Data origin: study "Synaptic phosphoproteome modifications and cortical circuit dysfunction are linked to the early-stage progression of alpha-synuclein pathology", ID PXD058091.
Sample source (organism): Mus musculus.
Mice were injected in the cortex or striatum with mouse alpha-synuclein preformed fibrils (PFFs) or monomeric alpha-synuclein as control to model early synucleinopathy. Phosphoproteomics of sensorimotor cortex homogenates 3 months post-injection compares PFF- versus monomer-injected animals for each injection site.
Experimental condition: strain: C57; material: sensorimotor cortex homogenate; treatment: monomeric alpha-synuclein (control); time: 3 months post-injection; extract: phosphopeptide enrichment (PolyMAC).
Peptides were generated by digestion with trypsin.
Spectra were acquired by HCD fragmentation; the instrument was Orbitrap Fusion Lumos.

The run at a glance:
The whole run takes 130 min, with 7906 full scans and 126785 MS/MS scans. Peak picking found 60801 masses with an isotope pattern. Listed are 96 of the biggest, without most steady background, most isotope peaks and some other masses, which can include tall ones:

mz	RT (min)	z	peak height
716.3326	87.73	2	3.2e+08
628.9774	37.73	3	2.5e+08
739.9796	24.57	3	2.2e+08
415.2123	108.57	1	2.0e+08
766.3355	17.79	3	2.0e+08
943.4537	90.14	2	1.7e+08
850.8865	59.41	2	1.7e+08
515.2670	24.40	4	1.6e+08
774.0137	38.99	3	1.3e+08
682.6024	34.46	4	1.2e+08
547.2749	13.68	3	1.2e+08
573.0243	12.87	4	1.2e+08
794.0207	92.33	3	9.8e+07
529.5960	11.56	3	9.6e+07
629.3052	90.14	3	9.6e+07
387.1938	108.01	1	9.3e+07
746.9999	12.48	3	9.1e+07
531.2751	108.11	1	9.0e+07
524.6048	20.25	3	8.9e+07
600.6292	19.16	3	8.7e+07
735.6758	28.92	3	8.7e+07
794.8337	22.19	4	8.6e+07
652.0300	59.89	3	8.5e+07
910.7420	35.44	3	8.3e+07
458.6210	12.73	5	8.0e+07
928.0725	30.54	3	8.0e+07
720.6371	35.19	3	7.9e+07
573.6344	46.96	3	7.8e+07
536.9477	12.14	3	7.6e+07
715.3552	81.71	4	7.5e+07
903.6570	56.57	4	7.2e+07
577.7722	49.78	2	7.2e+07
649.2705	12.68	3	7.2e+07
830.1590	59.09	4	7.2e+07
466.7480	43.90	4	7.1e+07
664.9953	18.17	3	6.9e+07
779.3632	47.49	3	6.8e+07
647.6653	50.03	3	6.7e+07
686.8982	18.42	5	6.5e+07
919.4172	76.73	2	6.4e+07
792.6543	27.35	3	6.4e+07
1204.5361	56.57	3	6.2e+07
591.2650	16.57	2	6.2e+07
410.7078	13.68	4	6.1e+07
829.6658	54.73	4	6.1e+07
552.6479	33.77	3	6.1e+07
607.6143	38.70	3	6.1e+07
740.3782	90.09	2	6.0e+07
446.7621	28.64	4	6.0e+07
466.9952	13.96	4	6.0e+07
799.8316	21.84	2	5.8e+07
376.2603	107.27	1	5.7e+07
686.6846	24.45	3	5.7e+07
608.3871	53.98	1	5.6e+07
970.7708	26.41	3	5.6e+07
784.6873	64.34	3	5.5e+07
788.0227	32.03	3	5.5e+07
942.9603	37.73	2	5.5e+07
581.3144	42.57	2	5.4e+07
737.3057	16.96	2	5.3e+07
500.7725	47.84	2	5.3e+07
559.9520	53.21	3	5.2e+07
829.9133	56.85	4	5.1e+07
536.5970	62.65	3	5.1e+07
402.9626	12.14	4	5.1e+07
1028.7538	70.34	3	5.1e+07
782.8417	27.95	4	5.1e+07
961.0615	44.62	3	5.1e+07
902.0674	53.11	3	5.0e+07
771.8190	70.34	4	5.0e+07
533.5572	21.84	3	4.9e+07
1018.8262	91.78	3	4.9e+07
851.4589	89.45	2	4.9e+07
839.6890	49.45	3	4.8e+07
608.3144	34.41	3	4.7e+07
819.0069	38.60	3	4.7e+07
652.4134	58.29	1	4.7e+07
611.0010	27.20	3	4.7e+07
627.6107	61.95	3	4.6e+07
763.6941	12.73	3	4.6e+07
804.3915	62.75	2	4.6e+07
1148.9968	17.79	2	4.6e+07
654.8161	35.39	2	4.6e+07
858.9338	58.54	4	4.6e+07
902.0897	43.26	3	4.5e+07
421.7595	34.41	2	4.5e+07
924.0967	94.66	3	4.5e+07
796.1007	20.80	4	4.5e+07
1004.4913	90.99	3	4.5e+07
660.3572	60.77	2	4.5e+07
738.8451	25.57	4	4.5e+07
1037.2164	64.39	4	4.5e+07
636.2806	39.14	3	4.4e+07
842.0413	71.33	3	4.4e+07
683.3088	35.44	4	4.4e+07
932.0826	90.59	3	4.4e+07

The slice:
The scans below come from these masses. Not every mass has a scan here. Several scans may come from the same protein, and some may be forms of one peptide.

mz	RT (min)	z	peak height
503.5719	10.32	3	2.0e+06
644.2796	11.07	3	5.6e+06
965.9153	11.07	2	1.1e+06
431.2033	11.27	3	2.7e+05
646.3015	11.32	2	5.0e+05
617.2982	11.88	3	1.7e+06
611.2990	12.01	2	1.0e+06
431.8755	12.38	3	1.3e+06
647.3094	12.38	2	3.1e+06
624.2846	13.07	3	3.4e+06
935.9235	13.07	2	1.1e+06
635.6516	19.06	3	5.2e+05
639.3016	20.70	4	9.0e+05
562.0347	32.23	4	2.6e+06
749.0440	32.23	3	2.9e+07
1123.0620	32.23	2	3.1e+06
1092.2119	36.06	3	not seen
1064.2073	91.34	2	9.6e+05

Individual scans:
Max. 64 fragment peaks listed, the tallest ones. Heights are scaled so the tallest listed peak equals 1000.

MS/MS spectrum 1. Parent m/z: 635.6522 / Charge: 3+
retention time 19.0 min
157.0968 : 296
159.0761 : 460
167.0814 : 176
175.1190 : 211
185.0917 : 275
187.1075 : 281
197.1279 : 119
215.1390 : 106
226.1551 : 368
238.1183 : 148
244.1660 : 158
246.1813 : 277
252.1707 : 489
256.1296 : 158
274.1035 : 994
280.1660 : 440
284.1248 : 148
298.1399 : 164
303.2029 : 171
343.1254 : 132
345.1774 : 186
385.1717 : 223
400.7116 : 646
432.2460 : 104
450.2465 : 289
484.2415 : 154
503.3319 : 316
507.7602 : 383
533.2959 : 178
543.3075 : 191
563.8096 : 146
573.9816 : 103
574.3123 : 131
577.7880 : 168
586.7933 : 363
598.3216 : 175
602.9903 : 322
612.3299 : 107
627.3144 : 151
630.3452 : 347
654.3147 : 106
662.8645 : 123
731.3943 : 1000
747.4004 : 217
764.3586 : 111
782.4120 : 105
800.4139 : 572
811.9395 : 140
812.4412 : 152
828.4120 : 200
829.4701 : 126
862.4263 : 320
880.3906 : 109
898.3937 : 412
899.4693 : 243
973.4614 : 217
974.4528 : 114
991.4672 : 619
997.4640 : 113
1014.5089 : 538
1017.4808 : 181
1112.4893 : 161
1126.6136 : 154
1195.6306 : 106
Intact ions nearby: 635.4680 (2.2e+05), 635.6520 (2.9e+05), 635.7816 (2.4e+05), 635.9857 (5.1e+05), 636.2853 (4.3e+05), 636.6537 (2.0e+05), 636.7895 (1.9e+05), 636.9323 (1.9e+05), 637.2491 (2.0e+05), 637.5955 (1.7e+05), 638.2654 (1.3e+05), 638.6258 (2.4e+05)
Ion assignments: {"157.0968": "a2", "167.0814": "b2-H2O", "185.0917": "b2", "238.1183": "b3-H2O", "246.1813": "y2", "256.1296": "b3", "298.1399": "internal-PAE", "385.1717": "b4", "484.2415": "b5", "543.3075": "y5", "563.8096": "y11²⁺", "598.3216": "y12-H3PO4²⁺", "602.9903": "precursor-H3PO4³⁺", "612.3299": "b6", "630.3452": "y6", "811.9395": "y16-H3PO4²⁺", "812.4412": "y8-NH3", "829.4701": "y8", "1126.6136": "y11", "1195.6306": "y12-H3PO4"}
Best match: SPAEVKS[Phospho]PAEAKSPAEVK
Estimated probability: 99%

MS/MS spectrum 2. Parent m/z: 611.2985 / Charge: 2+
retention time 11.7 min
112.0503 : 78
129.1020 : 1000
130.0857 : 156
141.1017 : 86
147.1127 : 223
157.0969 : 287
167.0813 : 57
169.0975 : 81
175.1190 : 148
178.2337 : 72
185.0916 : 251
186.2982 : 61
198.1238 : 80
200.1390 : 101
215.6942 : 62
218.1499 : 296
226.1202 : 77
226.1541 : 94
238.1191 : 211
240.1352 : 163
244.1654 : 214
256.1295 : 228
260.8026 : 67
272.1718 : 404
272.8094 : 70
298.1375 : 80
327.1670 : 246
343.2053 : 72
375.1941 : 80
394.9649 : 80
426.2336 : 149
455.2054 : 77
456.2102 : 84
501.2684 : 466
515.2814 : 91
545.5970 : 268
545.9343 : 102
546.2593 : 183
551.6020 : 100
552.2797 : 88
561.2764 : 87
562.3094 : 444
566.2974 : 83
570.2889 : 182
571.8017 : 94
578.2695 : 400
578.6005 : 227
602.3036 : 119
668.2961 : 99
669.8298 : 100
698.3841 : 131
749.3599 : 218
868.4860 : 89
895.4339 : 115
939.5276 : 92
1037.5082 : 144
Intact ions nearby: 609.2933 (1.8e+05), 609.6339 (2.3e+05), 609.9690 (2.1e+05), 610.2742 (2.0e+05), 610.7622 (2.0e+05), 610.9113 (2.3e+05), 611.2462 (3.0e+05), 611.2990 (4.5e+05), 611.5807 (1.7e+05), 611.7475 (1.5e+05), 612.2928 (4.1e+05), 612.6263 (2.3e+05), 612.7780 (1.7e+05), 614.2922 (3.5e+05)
Ion assignments: {"129.1020": "y1-H2O", "130.0857": "y1-NH3", "141.1017": "internal-PA-CO", "147.1127": "y1", "157.0969": "a2", "167.0813": "b2-H2O", "169.0975": "internal-PA", "185.0916": "b2", "200.1390": "y2-H2O", "218.1499": "y2", "238.1191": "b3-H2O", "240.1352": "internal-PAA", "256.1295": "b3", "327.1670": "b4", "426.2336": "b5", "501.2684": "y5", "562.3094": "precursor-H3PO4²⁺", "570.2889": "y6-H3PO4", "698.3841": "y7-H3PO4", "868.4860": "y9-H3PO4", "895.4339": "y8", "939.5276": "y10-H3PO4", "1037.5082": "y10"}
Best match: SPAAVKS[Phospho]PGEAK
Estimated probability: 99%

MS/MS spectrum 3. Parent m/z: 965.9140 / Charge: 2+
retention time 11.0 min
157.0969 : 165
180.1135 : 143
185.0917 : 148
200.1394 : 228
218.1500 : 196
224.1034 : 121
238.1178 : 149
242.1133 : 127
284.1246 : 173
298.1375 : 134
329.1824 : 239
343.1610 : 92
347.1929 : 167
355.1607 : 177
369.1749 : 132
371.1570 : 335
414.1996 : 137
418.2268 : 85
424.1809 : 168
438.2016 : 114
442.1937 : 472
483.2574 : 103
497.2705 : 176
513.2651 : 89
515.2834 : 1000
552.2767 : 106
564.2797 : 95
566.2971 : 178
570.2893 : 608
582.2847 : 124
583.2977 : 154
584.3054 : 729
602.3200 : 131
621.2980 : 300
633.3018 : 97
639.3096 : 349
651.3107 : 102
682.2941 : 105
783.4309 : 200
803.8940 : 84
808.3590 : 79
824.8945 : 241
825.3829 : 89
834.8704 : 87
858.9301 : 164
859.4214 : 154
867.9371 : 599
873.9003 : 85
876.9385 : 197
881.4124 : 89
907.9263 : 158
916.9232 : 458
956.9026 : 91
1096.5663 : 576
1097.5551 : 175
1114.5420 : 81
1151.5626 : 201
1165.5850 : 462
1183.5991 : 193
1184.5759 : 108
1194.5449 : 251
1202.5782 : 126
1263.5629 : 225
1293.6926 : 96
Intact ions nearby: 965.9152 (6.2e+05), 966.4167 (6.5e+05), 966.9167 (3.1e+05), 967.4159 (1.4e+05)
Ion assignments: {"157.0969": "a2", "185.0917": "b2", "200.1394": "y2-H2O", "218.1500": "y2", "224.1034": "b3-H2O", "242.1133": "b3", "284.1246": "internal-PGE", "298.1375": "internal-PAE", "329.1824": "y3-H2O", "343.1610": "a4", "347.1929": "y3", "355.1607": "internal-PGEA", "369.1749": "internal-PAEA", "371.1570": "b4", "414.1996": "a5", "418.2268": "y4", "424.1809": "b5-H2O", "442.1937": "b5", "483.2574": "internal-PGEAK", "497.2705": "y5-H2O", "513.2651": "internal-PSEAK", "515.2834": "y5", "552.2767": "b6-H2O", "570.2893": "b6", "584.3054": "y6-H3PO4", "639.3096": "b7-H3PO4", "783.4309": "y8-H3PO4", "808.3590": "b16-H3PO4²⁺", "881.4124": "y8", "916.9232": "precursor-H3PO4²⁺", "956.9026": "precursor-H2O²⁺", "1096.5663": "y11-H3PO4", "1151.5626": "b12-H3PO4", "1194.5449": "y11", "1263.5629": "y12-H3PO4"}
Best match: SPGEAKS[Phospho]PSEAKS[Phospho]PAEAK
Estimated probability: 99%

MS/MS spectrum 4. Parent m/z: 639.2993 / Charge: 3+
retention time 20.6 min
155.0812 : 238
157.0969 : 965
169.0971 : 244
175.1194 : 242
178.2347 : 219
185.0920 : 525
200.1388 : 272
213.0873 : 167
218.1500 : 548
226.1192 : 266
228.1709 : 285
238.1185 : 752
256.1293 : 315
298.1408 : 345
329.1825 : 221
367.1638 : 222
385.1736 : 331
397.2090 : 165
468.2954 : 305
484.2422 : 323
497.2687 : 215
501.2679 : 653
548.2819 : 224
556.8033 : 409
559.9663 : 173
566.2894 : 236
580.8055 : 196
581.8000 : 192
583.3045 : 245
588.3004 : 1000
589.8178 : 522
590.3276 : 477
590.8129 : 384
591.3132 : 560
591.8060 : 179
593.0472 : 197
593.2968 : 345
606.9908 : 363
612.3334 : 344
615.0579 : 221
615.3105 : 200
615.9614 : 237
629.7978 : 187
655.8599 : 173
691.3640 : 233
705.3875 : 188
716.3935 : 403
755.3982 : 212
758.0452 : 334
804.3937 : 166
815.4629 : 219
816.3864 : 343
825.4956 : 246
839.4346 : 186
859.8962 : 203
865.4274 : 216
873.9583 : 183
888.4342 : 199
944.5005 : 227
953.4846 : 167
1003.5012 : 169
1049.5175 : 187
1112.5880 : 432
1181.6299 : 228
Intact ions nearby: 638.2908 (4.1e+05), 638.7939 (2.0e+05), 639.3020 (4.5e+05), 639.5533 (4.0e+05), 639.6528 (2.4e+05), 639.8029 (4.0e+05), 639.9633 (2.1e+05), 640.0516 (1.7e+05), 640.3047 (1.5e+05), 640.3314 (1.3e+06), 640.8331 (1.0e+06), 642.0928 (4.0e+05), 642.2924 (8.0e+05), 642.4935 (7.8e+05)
Ion assignments: {"157.0969": "a2", "185.0920": "b2", "200.1388": "y2-H2O", "218.1500": "y2", "238.1185": "b3-H2O", "256.1293": "b3", "298.1408": "internal-PAE", "329.1825": "y3-H2O", "367.1638": "b4-H2O", "385.1736": "b4", "484.2422": "y5-NH3", "497.2687": "internal-PAEAK", "501.2679": "y5", "566.2894": "b6-H2O", "588.3004": "y6", "716.3935": "y7", "815.4629": "y8", "865.4274": "y17-H3PO4²⁺"}
Best match: SPAEAKS[Phospho]PAT[Phospho]VKSPGEAK selected as M+1
Estimated probability: 90%

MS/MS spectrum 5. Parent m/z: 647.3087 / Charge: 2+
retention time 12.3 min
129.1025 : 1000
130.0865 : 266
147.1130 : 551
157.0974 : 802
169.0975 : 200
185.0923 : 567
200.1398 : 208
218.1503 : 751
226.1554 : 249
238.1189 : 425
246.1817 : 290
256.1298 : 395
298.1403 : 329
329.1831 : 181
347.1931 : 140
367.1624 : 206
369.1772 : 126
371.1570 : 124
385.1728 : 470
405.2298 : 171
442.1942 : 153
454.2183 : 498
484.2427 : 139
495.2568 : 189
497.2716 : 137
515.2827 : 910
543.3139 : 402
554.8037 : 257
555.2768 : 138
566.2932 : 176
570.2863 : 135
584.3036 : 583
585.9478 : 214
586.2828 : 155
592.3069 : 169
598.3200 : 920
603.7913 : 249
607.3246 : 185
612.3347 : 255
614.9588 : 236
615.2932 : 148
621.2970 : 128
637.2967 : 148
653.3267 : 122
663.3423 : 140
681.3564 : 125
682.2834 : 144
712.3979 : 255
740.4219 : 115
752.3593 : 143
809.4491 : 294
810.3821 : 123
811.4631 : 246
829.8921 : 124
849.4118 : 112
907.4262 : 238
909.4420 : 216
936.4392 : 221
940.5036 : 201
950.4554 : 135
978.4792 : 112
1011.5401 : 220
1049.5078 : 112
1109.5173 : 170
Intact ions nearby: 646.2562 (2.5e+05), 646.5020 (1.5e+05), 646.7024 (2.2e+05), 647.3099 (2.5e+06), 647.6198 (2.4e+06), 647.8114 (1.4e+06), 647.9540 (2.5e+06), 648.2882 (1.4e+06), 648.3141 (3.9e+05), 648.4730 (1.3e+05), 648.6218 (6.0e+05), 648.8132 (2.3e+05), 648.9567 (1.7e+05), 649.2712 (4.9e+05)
Against scan 1, this peptide measures about 611.33 Da lighter. Shared peaks include scan 1's b2, b3, b4, b5 and b6. Shifted by that mass: that scan's y11 to 515.2827 (y5 here).
Ion assignments: {"129.1025": "y1-H2O", "130.0865": "y1-NH3", "147.1130": "y1", "157.0974": "a2", "169.0975": "internal-PA", "185.0923": "b2", "200.1398": "y2-H2O", "218.1503": "y2", "238.1189": "b3-H2O", "256.1298": "b3", "298.1403": "internal-PAE", "329.1831": "y3-H2O", "347.1931": "y3", "367.1624": "b4-H2O", "369.1772": "internal-PAEA", "385.1728": "b4", "484.2427": "b5", "497.2716": "y5-H2O", "515.2827": "y5", "554.8037": "y11-H3PO4²⁺", "584.3036": "y6-H3PO4", "598.3200": "precursor-H3PO4²⁺", "603.7913": "y11²⁺", "612.3347": "b6", "681.3564": "b7-H3PO4", "682.2834": "y6", "712.3979": "y7-H3PO4", "810.3821": "y7", "811.4631": "y8-H3PO4", "909.4420": "y8", "940.5036": "y9-H3PO4", "978.4792": "b10-H3PO4", "1011.5401": "y10-H3PO4", "1109.5173": "y10"}
Best match: SPAEVKS[Phospho]PAEAK
Estimated probability: 99%

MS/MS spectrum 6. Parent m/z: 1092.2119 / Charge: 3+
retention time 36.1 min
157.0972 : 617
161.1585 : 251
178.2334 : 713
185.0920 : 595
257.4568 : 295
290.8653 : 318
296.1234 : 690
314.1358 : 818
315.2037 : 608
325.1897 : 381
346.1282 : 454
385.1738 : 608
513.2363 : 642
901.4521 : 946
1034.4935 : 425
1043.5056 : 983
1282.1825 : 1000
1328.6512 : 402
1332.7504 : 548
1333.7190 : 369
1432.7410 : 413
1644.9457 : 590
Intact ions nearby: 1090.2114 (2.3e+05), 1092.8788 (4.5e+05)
Ion assignments: {"157.0972": "a2", "185.0920": "b2", "296.1234": "b3-H2O", "314.1358": "b3", "315.2037": "y3", "325.1897": "internal-PVQ", "385.1738": "b4", "513.2363": "b5", "1282.1825": "y23-H3PO4²⁺"}
Best match: SPEAQTPVQEEAKHPTDIRPPEQVKS[Phospho]PAK
Estimated probability: 45%
Runners-up: SPEAQTPVQEEAKHPT[Phospho]DIRPPEQVKSPAK 10%
The site of the modification is ambiguous.

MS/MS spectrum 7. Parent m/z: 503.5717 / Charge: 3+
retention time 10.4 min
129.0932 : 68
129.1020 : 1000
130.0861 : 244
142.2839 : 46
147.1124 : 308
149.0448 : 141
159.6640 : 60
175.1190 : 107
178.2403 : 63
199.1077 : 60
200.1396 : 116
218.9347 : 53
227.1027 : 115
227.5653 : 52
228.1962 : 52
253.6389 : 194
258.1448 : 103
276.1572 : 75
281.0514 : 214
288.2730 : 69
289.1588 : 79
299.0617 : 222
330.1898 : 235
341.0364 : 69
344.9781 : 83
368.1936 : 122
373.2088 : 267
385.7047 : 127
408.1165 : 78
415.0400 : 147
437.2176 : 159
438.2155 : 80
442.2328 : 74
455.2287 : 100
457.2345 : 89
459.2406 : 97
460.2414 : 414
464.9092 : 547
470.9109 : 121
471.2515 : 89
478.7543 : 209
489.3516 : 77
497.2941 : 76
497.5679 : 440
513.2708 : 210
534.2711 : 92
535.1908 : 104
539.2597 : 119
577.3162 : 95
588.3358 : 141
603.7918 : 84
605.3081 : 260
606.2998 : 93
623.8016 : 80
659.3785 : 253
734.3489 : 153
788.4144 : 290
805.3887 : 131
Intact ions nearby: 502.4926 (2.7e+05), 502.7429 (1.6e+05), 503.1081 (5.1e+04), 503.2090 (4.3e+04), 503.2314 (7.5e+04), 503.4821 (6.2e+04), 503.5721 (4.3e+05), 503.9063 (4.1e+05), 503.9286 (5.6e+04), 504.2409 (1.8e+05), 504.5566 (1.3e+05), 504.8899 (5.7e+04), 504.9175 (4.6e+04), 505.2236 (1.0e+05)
Ion assignments: {"129.1020": "y1-H2O", "130.0861": "y1-NH3", "147.1124": "y1", "199.1077": "internal-PE-CO", "200.1396": "internal-AK", "227.1027": "internal-PE", "258.1448": "y2-H2O", "276.1572": "y2", "330.1898": "y6²⁺", "368.1936": "b4-H2O", "373.2088": "y3", "385.7047": "y7-H2O²⁺", "442.2328": "y4-H2O", "455.2287": "b5-H3PO4", "460.2414": "y4", "470.9109": "precursor-H3PO4³⁺", "478.7543": "y9²⁺", "497.5679": "precursor-H2O³⁺", "513.2708": "y10-H3PO4²⁺", "535.1908": "b5-H2O", "577.3162": "y11-H3PO4²⁺", "588.3358": "y5", "659.3785": "y6", "788.4144": "y7"}
Best match: EGAKS[Phospho]PAEAKSPEK
Estimated probability: 99%

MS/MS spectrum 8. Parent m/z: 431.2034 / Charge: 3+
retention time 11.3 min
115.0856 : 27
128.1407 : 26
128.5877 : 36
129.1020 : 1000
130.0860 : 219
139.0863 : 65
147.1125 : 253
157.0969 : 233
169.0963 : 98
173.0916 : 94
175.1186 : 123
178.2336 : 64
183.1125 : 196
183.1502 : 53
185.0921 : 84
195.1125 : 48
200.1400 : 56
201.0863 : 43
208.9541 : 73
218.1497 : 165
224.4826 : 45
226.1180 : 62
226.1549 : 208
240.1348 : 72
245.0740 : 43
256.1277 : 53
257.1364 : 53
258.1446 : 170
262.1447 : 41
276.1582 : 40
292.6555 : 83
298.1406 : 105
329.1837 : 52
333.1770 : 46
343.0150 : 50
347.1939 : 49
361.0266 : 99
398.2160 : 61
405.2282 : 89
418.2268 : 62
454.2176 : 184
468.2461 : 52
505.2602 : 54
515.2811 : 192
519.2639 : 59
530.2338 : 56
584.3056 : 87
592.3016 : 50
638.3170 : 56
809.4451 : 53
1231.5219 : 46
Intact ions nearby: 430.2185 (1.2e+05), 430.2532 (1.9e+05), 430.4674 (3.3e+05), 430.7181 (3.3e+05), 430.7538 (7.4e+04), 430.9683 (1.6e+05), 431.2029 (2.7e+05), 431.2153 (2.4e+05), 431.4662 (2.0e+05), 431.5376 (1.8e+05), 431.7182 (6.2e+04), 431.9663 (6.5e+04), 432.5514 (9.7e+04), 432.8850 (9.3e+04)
Ion assignments: {"129.1020": "y1-H2O", "130.0860": "y1-NH3", "147.1125": "y1", "157.0969": "a2", "169.0963": "internal-PA", "173.0916": "internal-AE-CO", "185.0921": "b2", "200.1400": "y2-H2O", "201.0863": "internal-AE", "218.1497": "y2", "226.1549": "internal-PK", "256.1277": "b3", "258.1446": "y5²⁺", "292.6555": "y6-H3PO4²⁺", "298.1406": "internal-PAE", "329.1837": "y3-H2O", "347.1939": "y3", "405.2282": "y8-H3PO4²⁺", "418.2268": "y4", "454.2176": "y8²⁺", "515.2811": "y5", "584.3056": "y6-H3PO4", "809.4451": "y8-H3PO4"}
Best match: SPAEPKS[Phospho]PAEAK
Estimated probability: 99%

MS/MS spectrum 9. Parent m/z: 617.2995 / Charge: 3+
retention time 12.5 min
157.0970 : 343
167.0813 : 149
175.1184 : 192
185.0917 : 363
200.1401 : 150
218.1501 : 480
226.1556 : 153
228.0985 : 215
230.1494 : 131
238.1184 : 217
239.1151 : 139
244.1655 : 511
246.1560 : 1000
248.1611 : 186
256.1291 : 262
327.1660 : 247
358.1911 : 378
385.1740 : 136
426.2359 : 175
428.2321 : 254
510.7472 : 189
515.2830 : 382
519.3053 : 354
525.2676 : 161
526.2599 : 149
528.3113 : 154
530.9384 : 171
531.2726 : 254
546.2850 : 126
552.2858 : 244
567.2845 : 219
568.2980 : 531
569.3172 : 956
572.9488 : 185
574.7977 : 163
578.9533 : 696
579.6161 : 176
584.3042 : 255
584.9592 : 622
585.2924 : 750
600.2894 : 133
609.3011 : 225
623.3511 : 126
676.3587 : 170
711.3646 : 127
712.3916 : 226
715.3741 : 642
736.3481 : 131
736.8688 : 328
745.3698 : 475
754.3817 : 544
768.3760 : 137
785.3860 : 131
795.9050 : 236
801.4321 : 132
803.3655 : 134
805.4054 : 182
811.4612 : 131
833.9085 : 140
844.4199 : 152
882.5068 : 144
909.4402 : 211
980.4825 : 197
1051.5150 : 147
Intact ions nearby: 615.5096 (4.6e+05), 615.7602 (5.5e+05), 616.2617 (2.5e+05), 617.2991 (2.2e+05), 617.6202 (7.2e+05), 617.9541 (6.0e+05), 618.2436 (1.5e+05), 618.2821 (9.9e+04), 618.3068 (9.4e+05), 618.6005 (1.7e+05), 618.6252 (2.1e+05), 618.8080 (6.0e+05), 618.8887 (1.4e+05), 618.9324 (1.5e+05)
Ion assignments: {"157.0970": "a2", "167.0813": "b2-H2O", "185.0917": "b2", "200.1401": "y2-H2O", "218.1501": "y2", "238.1184": "b3-H2O", "256.1291": "b3", "327.1660": "b7-H2O²⁺", "385.1740": "b4", "515.2830": "y5", "584.3042": "b6"}
Best match: SPAEAKSPAEAKS[Phospho]PAEAK selected as M+1
Estimated probability: 60%
Runners-up: SPAEAKS[Phospho]PAEAKSPAEAK selected as M+1 20%
The site of the modification is ambiguous.

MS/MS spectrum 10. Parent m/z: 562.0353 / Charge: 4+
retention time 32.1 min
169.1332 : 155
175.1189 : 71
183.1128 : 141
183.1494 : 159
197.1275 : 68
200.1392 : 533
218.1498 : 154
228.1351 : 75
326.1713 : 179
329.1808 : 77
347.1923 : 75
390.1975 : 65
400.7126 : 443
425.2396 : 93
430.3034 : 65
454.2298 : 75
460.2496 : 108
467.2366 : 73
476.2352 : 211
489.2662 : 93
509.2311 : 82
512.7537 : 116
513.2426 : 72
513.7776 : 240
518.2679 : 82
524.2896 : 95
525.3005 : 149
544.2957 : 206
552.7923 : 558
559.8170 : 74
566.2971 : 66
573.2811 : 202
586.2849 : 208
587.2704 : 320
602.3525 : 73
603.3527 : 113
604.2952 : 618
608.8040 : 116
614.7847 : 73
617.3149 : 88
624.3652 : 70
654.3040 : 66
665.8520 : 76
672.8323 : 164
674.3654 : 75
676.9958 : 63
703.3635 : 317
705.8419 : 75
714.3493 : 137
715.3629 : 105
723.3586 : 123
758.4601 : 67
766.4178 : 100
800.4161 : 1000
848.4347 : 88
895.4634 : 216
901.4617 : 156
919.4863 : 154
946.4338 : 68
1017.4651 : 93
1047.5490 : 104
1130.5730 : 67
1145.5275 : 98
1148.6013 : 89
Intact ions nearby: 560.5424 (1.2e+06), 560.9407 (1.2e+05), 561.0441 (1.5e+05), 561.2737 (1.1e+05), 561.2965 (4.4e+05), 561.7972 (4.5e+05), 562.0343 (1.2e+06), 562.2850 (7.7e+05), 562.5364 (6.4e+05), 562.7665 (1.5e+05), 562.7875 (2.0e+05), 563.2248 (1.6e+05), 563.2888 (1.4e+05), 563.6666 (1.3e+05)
Ion assignments: {"183.1128": "b2-NH3", "197.1275": "b4-NH3²⁺", "200.1392": "b2", "218.1498": "y2", "228.1351": "internal-VQ", "326.1713": "internal-PLD", "329.1808": "y3-H2O", "347.1923": "y3", "400.7126": "y7²⁺", "425.2396": "internal-PLDV", "454.2298": "internal-PVQE", "476.2352": "y4", "524.2896": "b10-H3PO4²⁺", "525.3005": "b5", "559.8170": "b11-H3PO4²⁺", "573.2811": "b10²⁺", "586.2849": "y5-H2O", "587.2704": "y5-NH3", "604.2952": "y5", "608.8040": "b11²⁺", "624.3652": "b6", "672.8323": "b12²⁺", "674.3654": "b13-H3PO4²⁺", "703.3635": "y6", "714.3493": "b13-H2O²⁺", "723.3586": "b13²⁺", "800.4161": "y7", "901.4617": "y8"}
Best match: AKPLDVKS[Phospho]PEAQTPVQEEAK
Estimated probability: 99%

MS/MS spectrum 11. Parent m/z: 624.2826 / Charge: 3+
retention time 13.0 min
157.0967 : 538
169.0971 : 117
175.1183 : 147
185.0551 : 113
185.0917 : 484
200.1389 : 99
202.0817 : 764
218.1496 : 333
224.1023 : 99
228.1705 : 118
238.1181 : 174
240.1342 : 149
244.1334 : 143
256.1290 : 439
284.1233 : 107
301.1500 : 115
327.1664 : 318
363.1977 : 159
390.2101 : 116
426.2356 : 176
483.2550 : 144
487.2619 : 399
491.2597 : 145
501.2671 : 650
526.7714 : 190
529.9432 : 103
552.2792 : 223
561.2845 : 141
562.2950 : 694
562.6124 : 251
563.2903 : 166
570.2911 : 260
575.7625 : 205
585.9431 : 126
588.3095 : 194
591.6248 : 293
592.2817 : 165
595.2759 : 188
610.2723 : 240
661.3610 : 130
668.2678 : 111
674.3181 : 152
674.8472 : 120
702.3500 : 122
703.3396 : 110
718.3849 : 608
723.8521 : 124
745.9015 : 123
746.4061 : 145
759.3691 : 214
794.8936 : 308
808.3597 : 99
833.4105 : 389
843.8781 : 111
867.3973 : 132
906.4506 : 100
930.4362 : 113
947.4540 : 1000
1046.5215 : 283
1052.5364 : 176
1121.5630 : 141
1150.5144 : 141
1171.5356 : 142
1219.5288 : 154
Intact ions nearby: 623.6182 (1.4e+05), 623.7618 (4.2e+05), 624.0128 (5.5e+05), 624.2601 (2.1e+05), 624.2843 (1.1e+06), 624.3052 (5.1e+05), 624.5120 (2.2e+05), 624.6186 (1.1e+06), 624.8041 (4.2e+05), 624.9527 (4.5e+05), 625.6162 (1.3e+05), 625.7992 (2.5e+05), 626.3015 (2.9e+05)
Against scan 2, this peptide measures about 649.24 Da heavier. Shared peaks include scan 2's b2, b3, b4, b5, y2 and y5.
Ion assignments: {"157.0967": "a2", "169.0971": "internal-PA", "185.0917": "b2", "200.1389": "y2-H2O", "218.1496": "y2", "228.1705": "internal-VK", "238.1181": "b3-H2O", "240.1342": "internal-PAA", "256.1290": "b3", "284.1233": "internal-PGE", "327.1664": "b4", "426.2356": "b5", "483.2550": "y5-H2O", "501.2671": "y5", "526.7714": "y11-H3PO4²⁺", "570.2911": "y6-H3PO4", "575.7625": "y11²⁺", "591.6248": "precursor-H3PO4³⁺", "595.2759": "y17³⁺", "610.2723": "y12-H3PO4²⁺", "668.2678": "y6", "674.3181": "y13-H3PO4²⁺", "723.8521": "y14-H3PO4²⁺", "759.3691": "y15-H3PO4²⁺", "794.8936": "y16-H3PO4²⁺", "808.3597": "y15²⁺", "843.8781": "y16²⁺", "867.3973": "y8", "1052.5364": "y11-H3PO4", "1150.5144": "y11", "1219.5288": "y12-H3PO4"}
Best match: SPAAVKS[Phospho]PGEAKS[Phospho]PGEAK
Estimated probability: 99%
Apparently also in the isolation window: SNVNDGVAQSTR (2+), giving y1 175.1183, b2 202.0817, b3 301.1500, y3 363.1977, y4 491.2597, y5 562.2950, y6 661.3610, y7 718.3849, y8 833.4105, y9 947.4540, y10 1046.5215

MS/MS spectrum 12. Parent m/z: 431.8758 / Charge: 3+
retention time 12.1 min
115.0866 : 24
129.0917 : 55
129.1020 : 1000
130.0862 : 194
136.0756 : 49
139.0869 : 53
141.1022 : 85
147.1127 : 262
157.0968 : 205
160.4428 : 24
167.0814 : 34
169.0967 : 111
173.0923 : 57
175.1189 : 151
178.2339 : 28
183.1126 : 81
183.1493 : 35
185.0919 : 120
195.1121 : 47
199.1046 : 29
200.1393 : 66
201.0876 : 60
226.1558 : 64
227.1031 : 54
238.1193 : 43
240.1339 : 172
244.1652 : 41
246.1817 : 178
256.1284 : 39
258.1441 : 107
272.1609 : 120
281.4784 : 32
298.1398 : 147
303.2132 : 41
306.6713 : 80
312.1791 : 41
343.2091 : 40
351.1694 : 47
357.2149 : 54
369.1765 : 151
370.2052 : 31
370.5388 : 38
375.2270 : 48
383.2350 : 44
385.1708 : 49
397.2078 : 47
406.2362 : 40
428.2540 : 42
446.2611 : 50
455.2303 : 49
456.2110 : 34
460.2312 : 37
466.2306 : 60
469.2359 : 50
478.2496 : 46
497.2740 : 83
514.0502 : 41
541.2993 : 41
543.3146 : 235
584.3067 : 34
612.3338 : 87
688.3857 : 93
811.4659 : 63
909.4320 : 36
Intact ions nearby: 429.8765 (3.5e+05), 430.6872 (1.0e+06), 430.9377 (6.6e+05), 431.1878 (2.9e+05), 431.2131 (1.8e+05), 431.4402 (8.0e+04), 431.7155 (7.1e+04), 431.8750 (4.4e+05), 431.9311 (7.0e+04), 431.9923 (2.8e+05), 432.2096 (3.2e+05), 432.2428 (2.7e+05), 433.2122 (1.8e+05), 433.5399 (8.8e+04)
Against scan 1, this peptide measures about 611.33 Da lighter. Shared peaks include that scan's b2, b3, b4, y2 and y5.
Ion assignments: {"129.1020": "y1-H2O", "130.0862": "y1-NH3", "147.1127": "y1", "157.0968": "a2", "167.0814": "b2-H2O", "185.0919": "b2", "238.1193": "b3-H2O", "246.1817": "y2", "256.1284": "b3", "272.1609": "y5²⁺", "298.1398": "internal-PAE", "306.6713": "y6-H3PO4²⁺", "357.2149": "y3-H2O", "369.1765": "internal-PAEA", "375.2270": "y3", "385.1708": "b4", "397.2078": "internal-PAEV", "406.2362": "y8-H3PO4²⁺", "428.2540": "y4-H2O", "446.2611": "y4", "455.2303": "y8²⁺", "456.2110": "b5", "497.2740": "internal-PAEAK", "543.3146": "y5", "584.3067": "b6", "612.3338": "y6-H3PO4", "811.4659": "y8-H3PO4", "909.4320": "y8"}
Best match: SPAEAKS[Phospho]PAEVK
Estimated probability: 99%

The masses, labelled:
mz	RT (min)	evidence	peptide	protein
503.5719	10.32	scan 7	EGAKS[Phospho]PAEAKSPEK	Nefh
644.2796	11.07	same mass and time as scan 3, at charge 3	SPGEAKS[Phospho]PSEAKS[Phospho]PAEAK	Nefh
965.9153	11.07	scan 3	SPGEAKS[Phospho]PSEAKS[Phospho]PAEAK	Nefh
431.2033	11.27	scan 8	SPAEPKS[Phospho]PAEAK	Nefh
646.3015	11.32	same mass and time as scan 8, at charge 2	SPAEPKS[Phospho]PAEAK	Nefh
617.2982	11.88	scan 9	SPAEAKSPAEAKS[Phospho]PAEAK selected as M+1 (uncertain)	Nefh, if the peptide is right
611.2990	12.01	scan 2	SPAAVKS[Phospho]PGEAK	Nefh
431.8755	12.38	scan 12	SPAEAKS[Phospho]PAEVK	Nefh
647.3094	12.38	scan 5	SPAEVKS[Phospho]PAEAK	Nefh
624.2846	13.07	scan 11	SPAAVKS[Phospho]PGEAKS[Phospho]PGEAK	Nefh
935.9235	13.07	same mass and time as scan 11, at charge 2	SPAAVKS[Phospho]PGEAKS[Phospho]PGEAK	Nefh
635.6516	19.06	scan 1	SPAEVKS[Phospho]PAEAKSPAEVK	Nefh
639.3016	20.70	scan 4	SPAEAKS[Phospho]PAT[Phospho]VKSPGEAK selected as M+1	Nefh
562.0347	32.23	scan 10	AKPLDVKS[Phospho]PEAQTPVQEEAK	Nefh
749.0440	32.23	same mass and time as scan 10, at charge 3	AKPLDVKS[Phospho]PEAQTPVQEEAK	Nefh
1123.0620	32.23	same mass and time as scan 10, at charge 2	AKPLDVKS[Phospho]PEAQTPVQEEAK	Nefh
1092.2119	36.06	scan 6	SPEAQTPVQEEAKHPTDIRPPEQVKS[Phospho]PAK (only a guess)	Nefh, if the peptide is right
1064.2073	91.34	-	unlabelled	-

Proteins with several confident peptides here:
- Scans 1, 2, 3, 4, 5, 7, 8, 10, 11 and 12: 10 peptides of Neurofilament heavy polypeptide (Nefh, P19246). These scans cover residues 565-576, 589-606, 631-648, 667-678, 697-714, 733-750, 779-792 and 827-846 of its 1090 residues. Scans 6 and 9 may belong here too.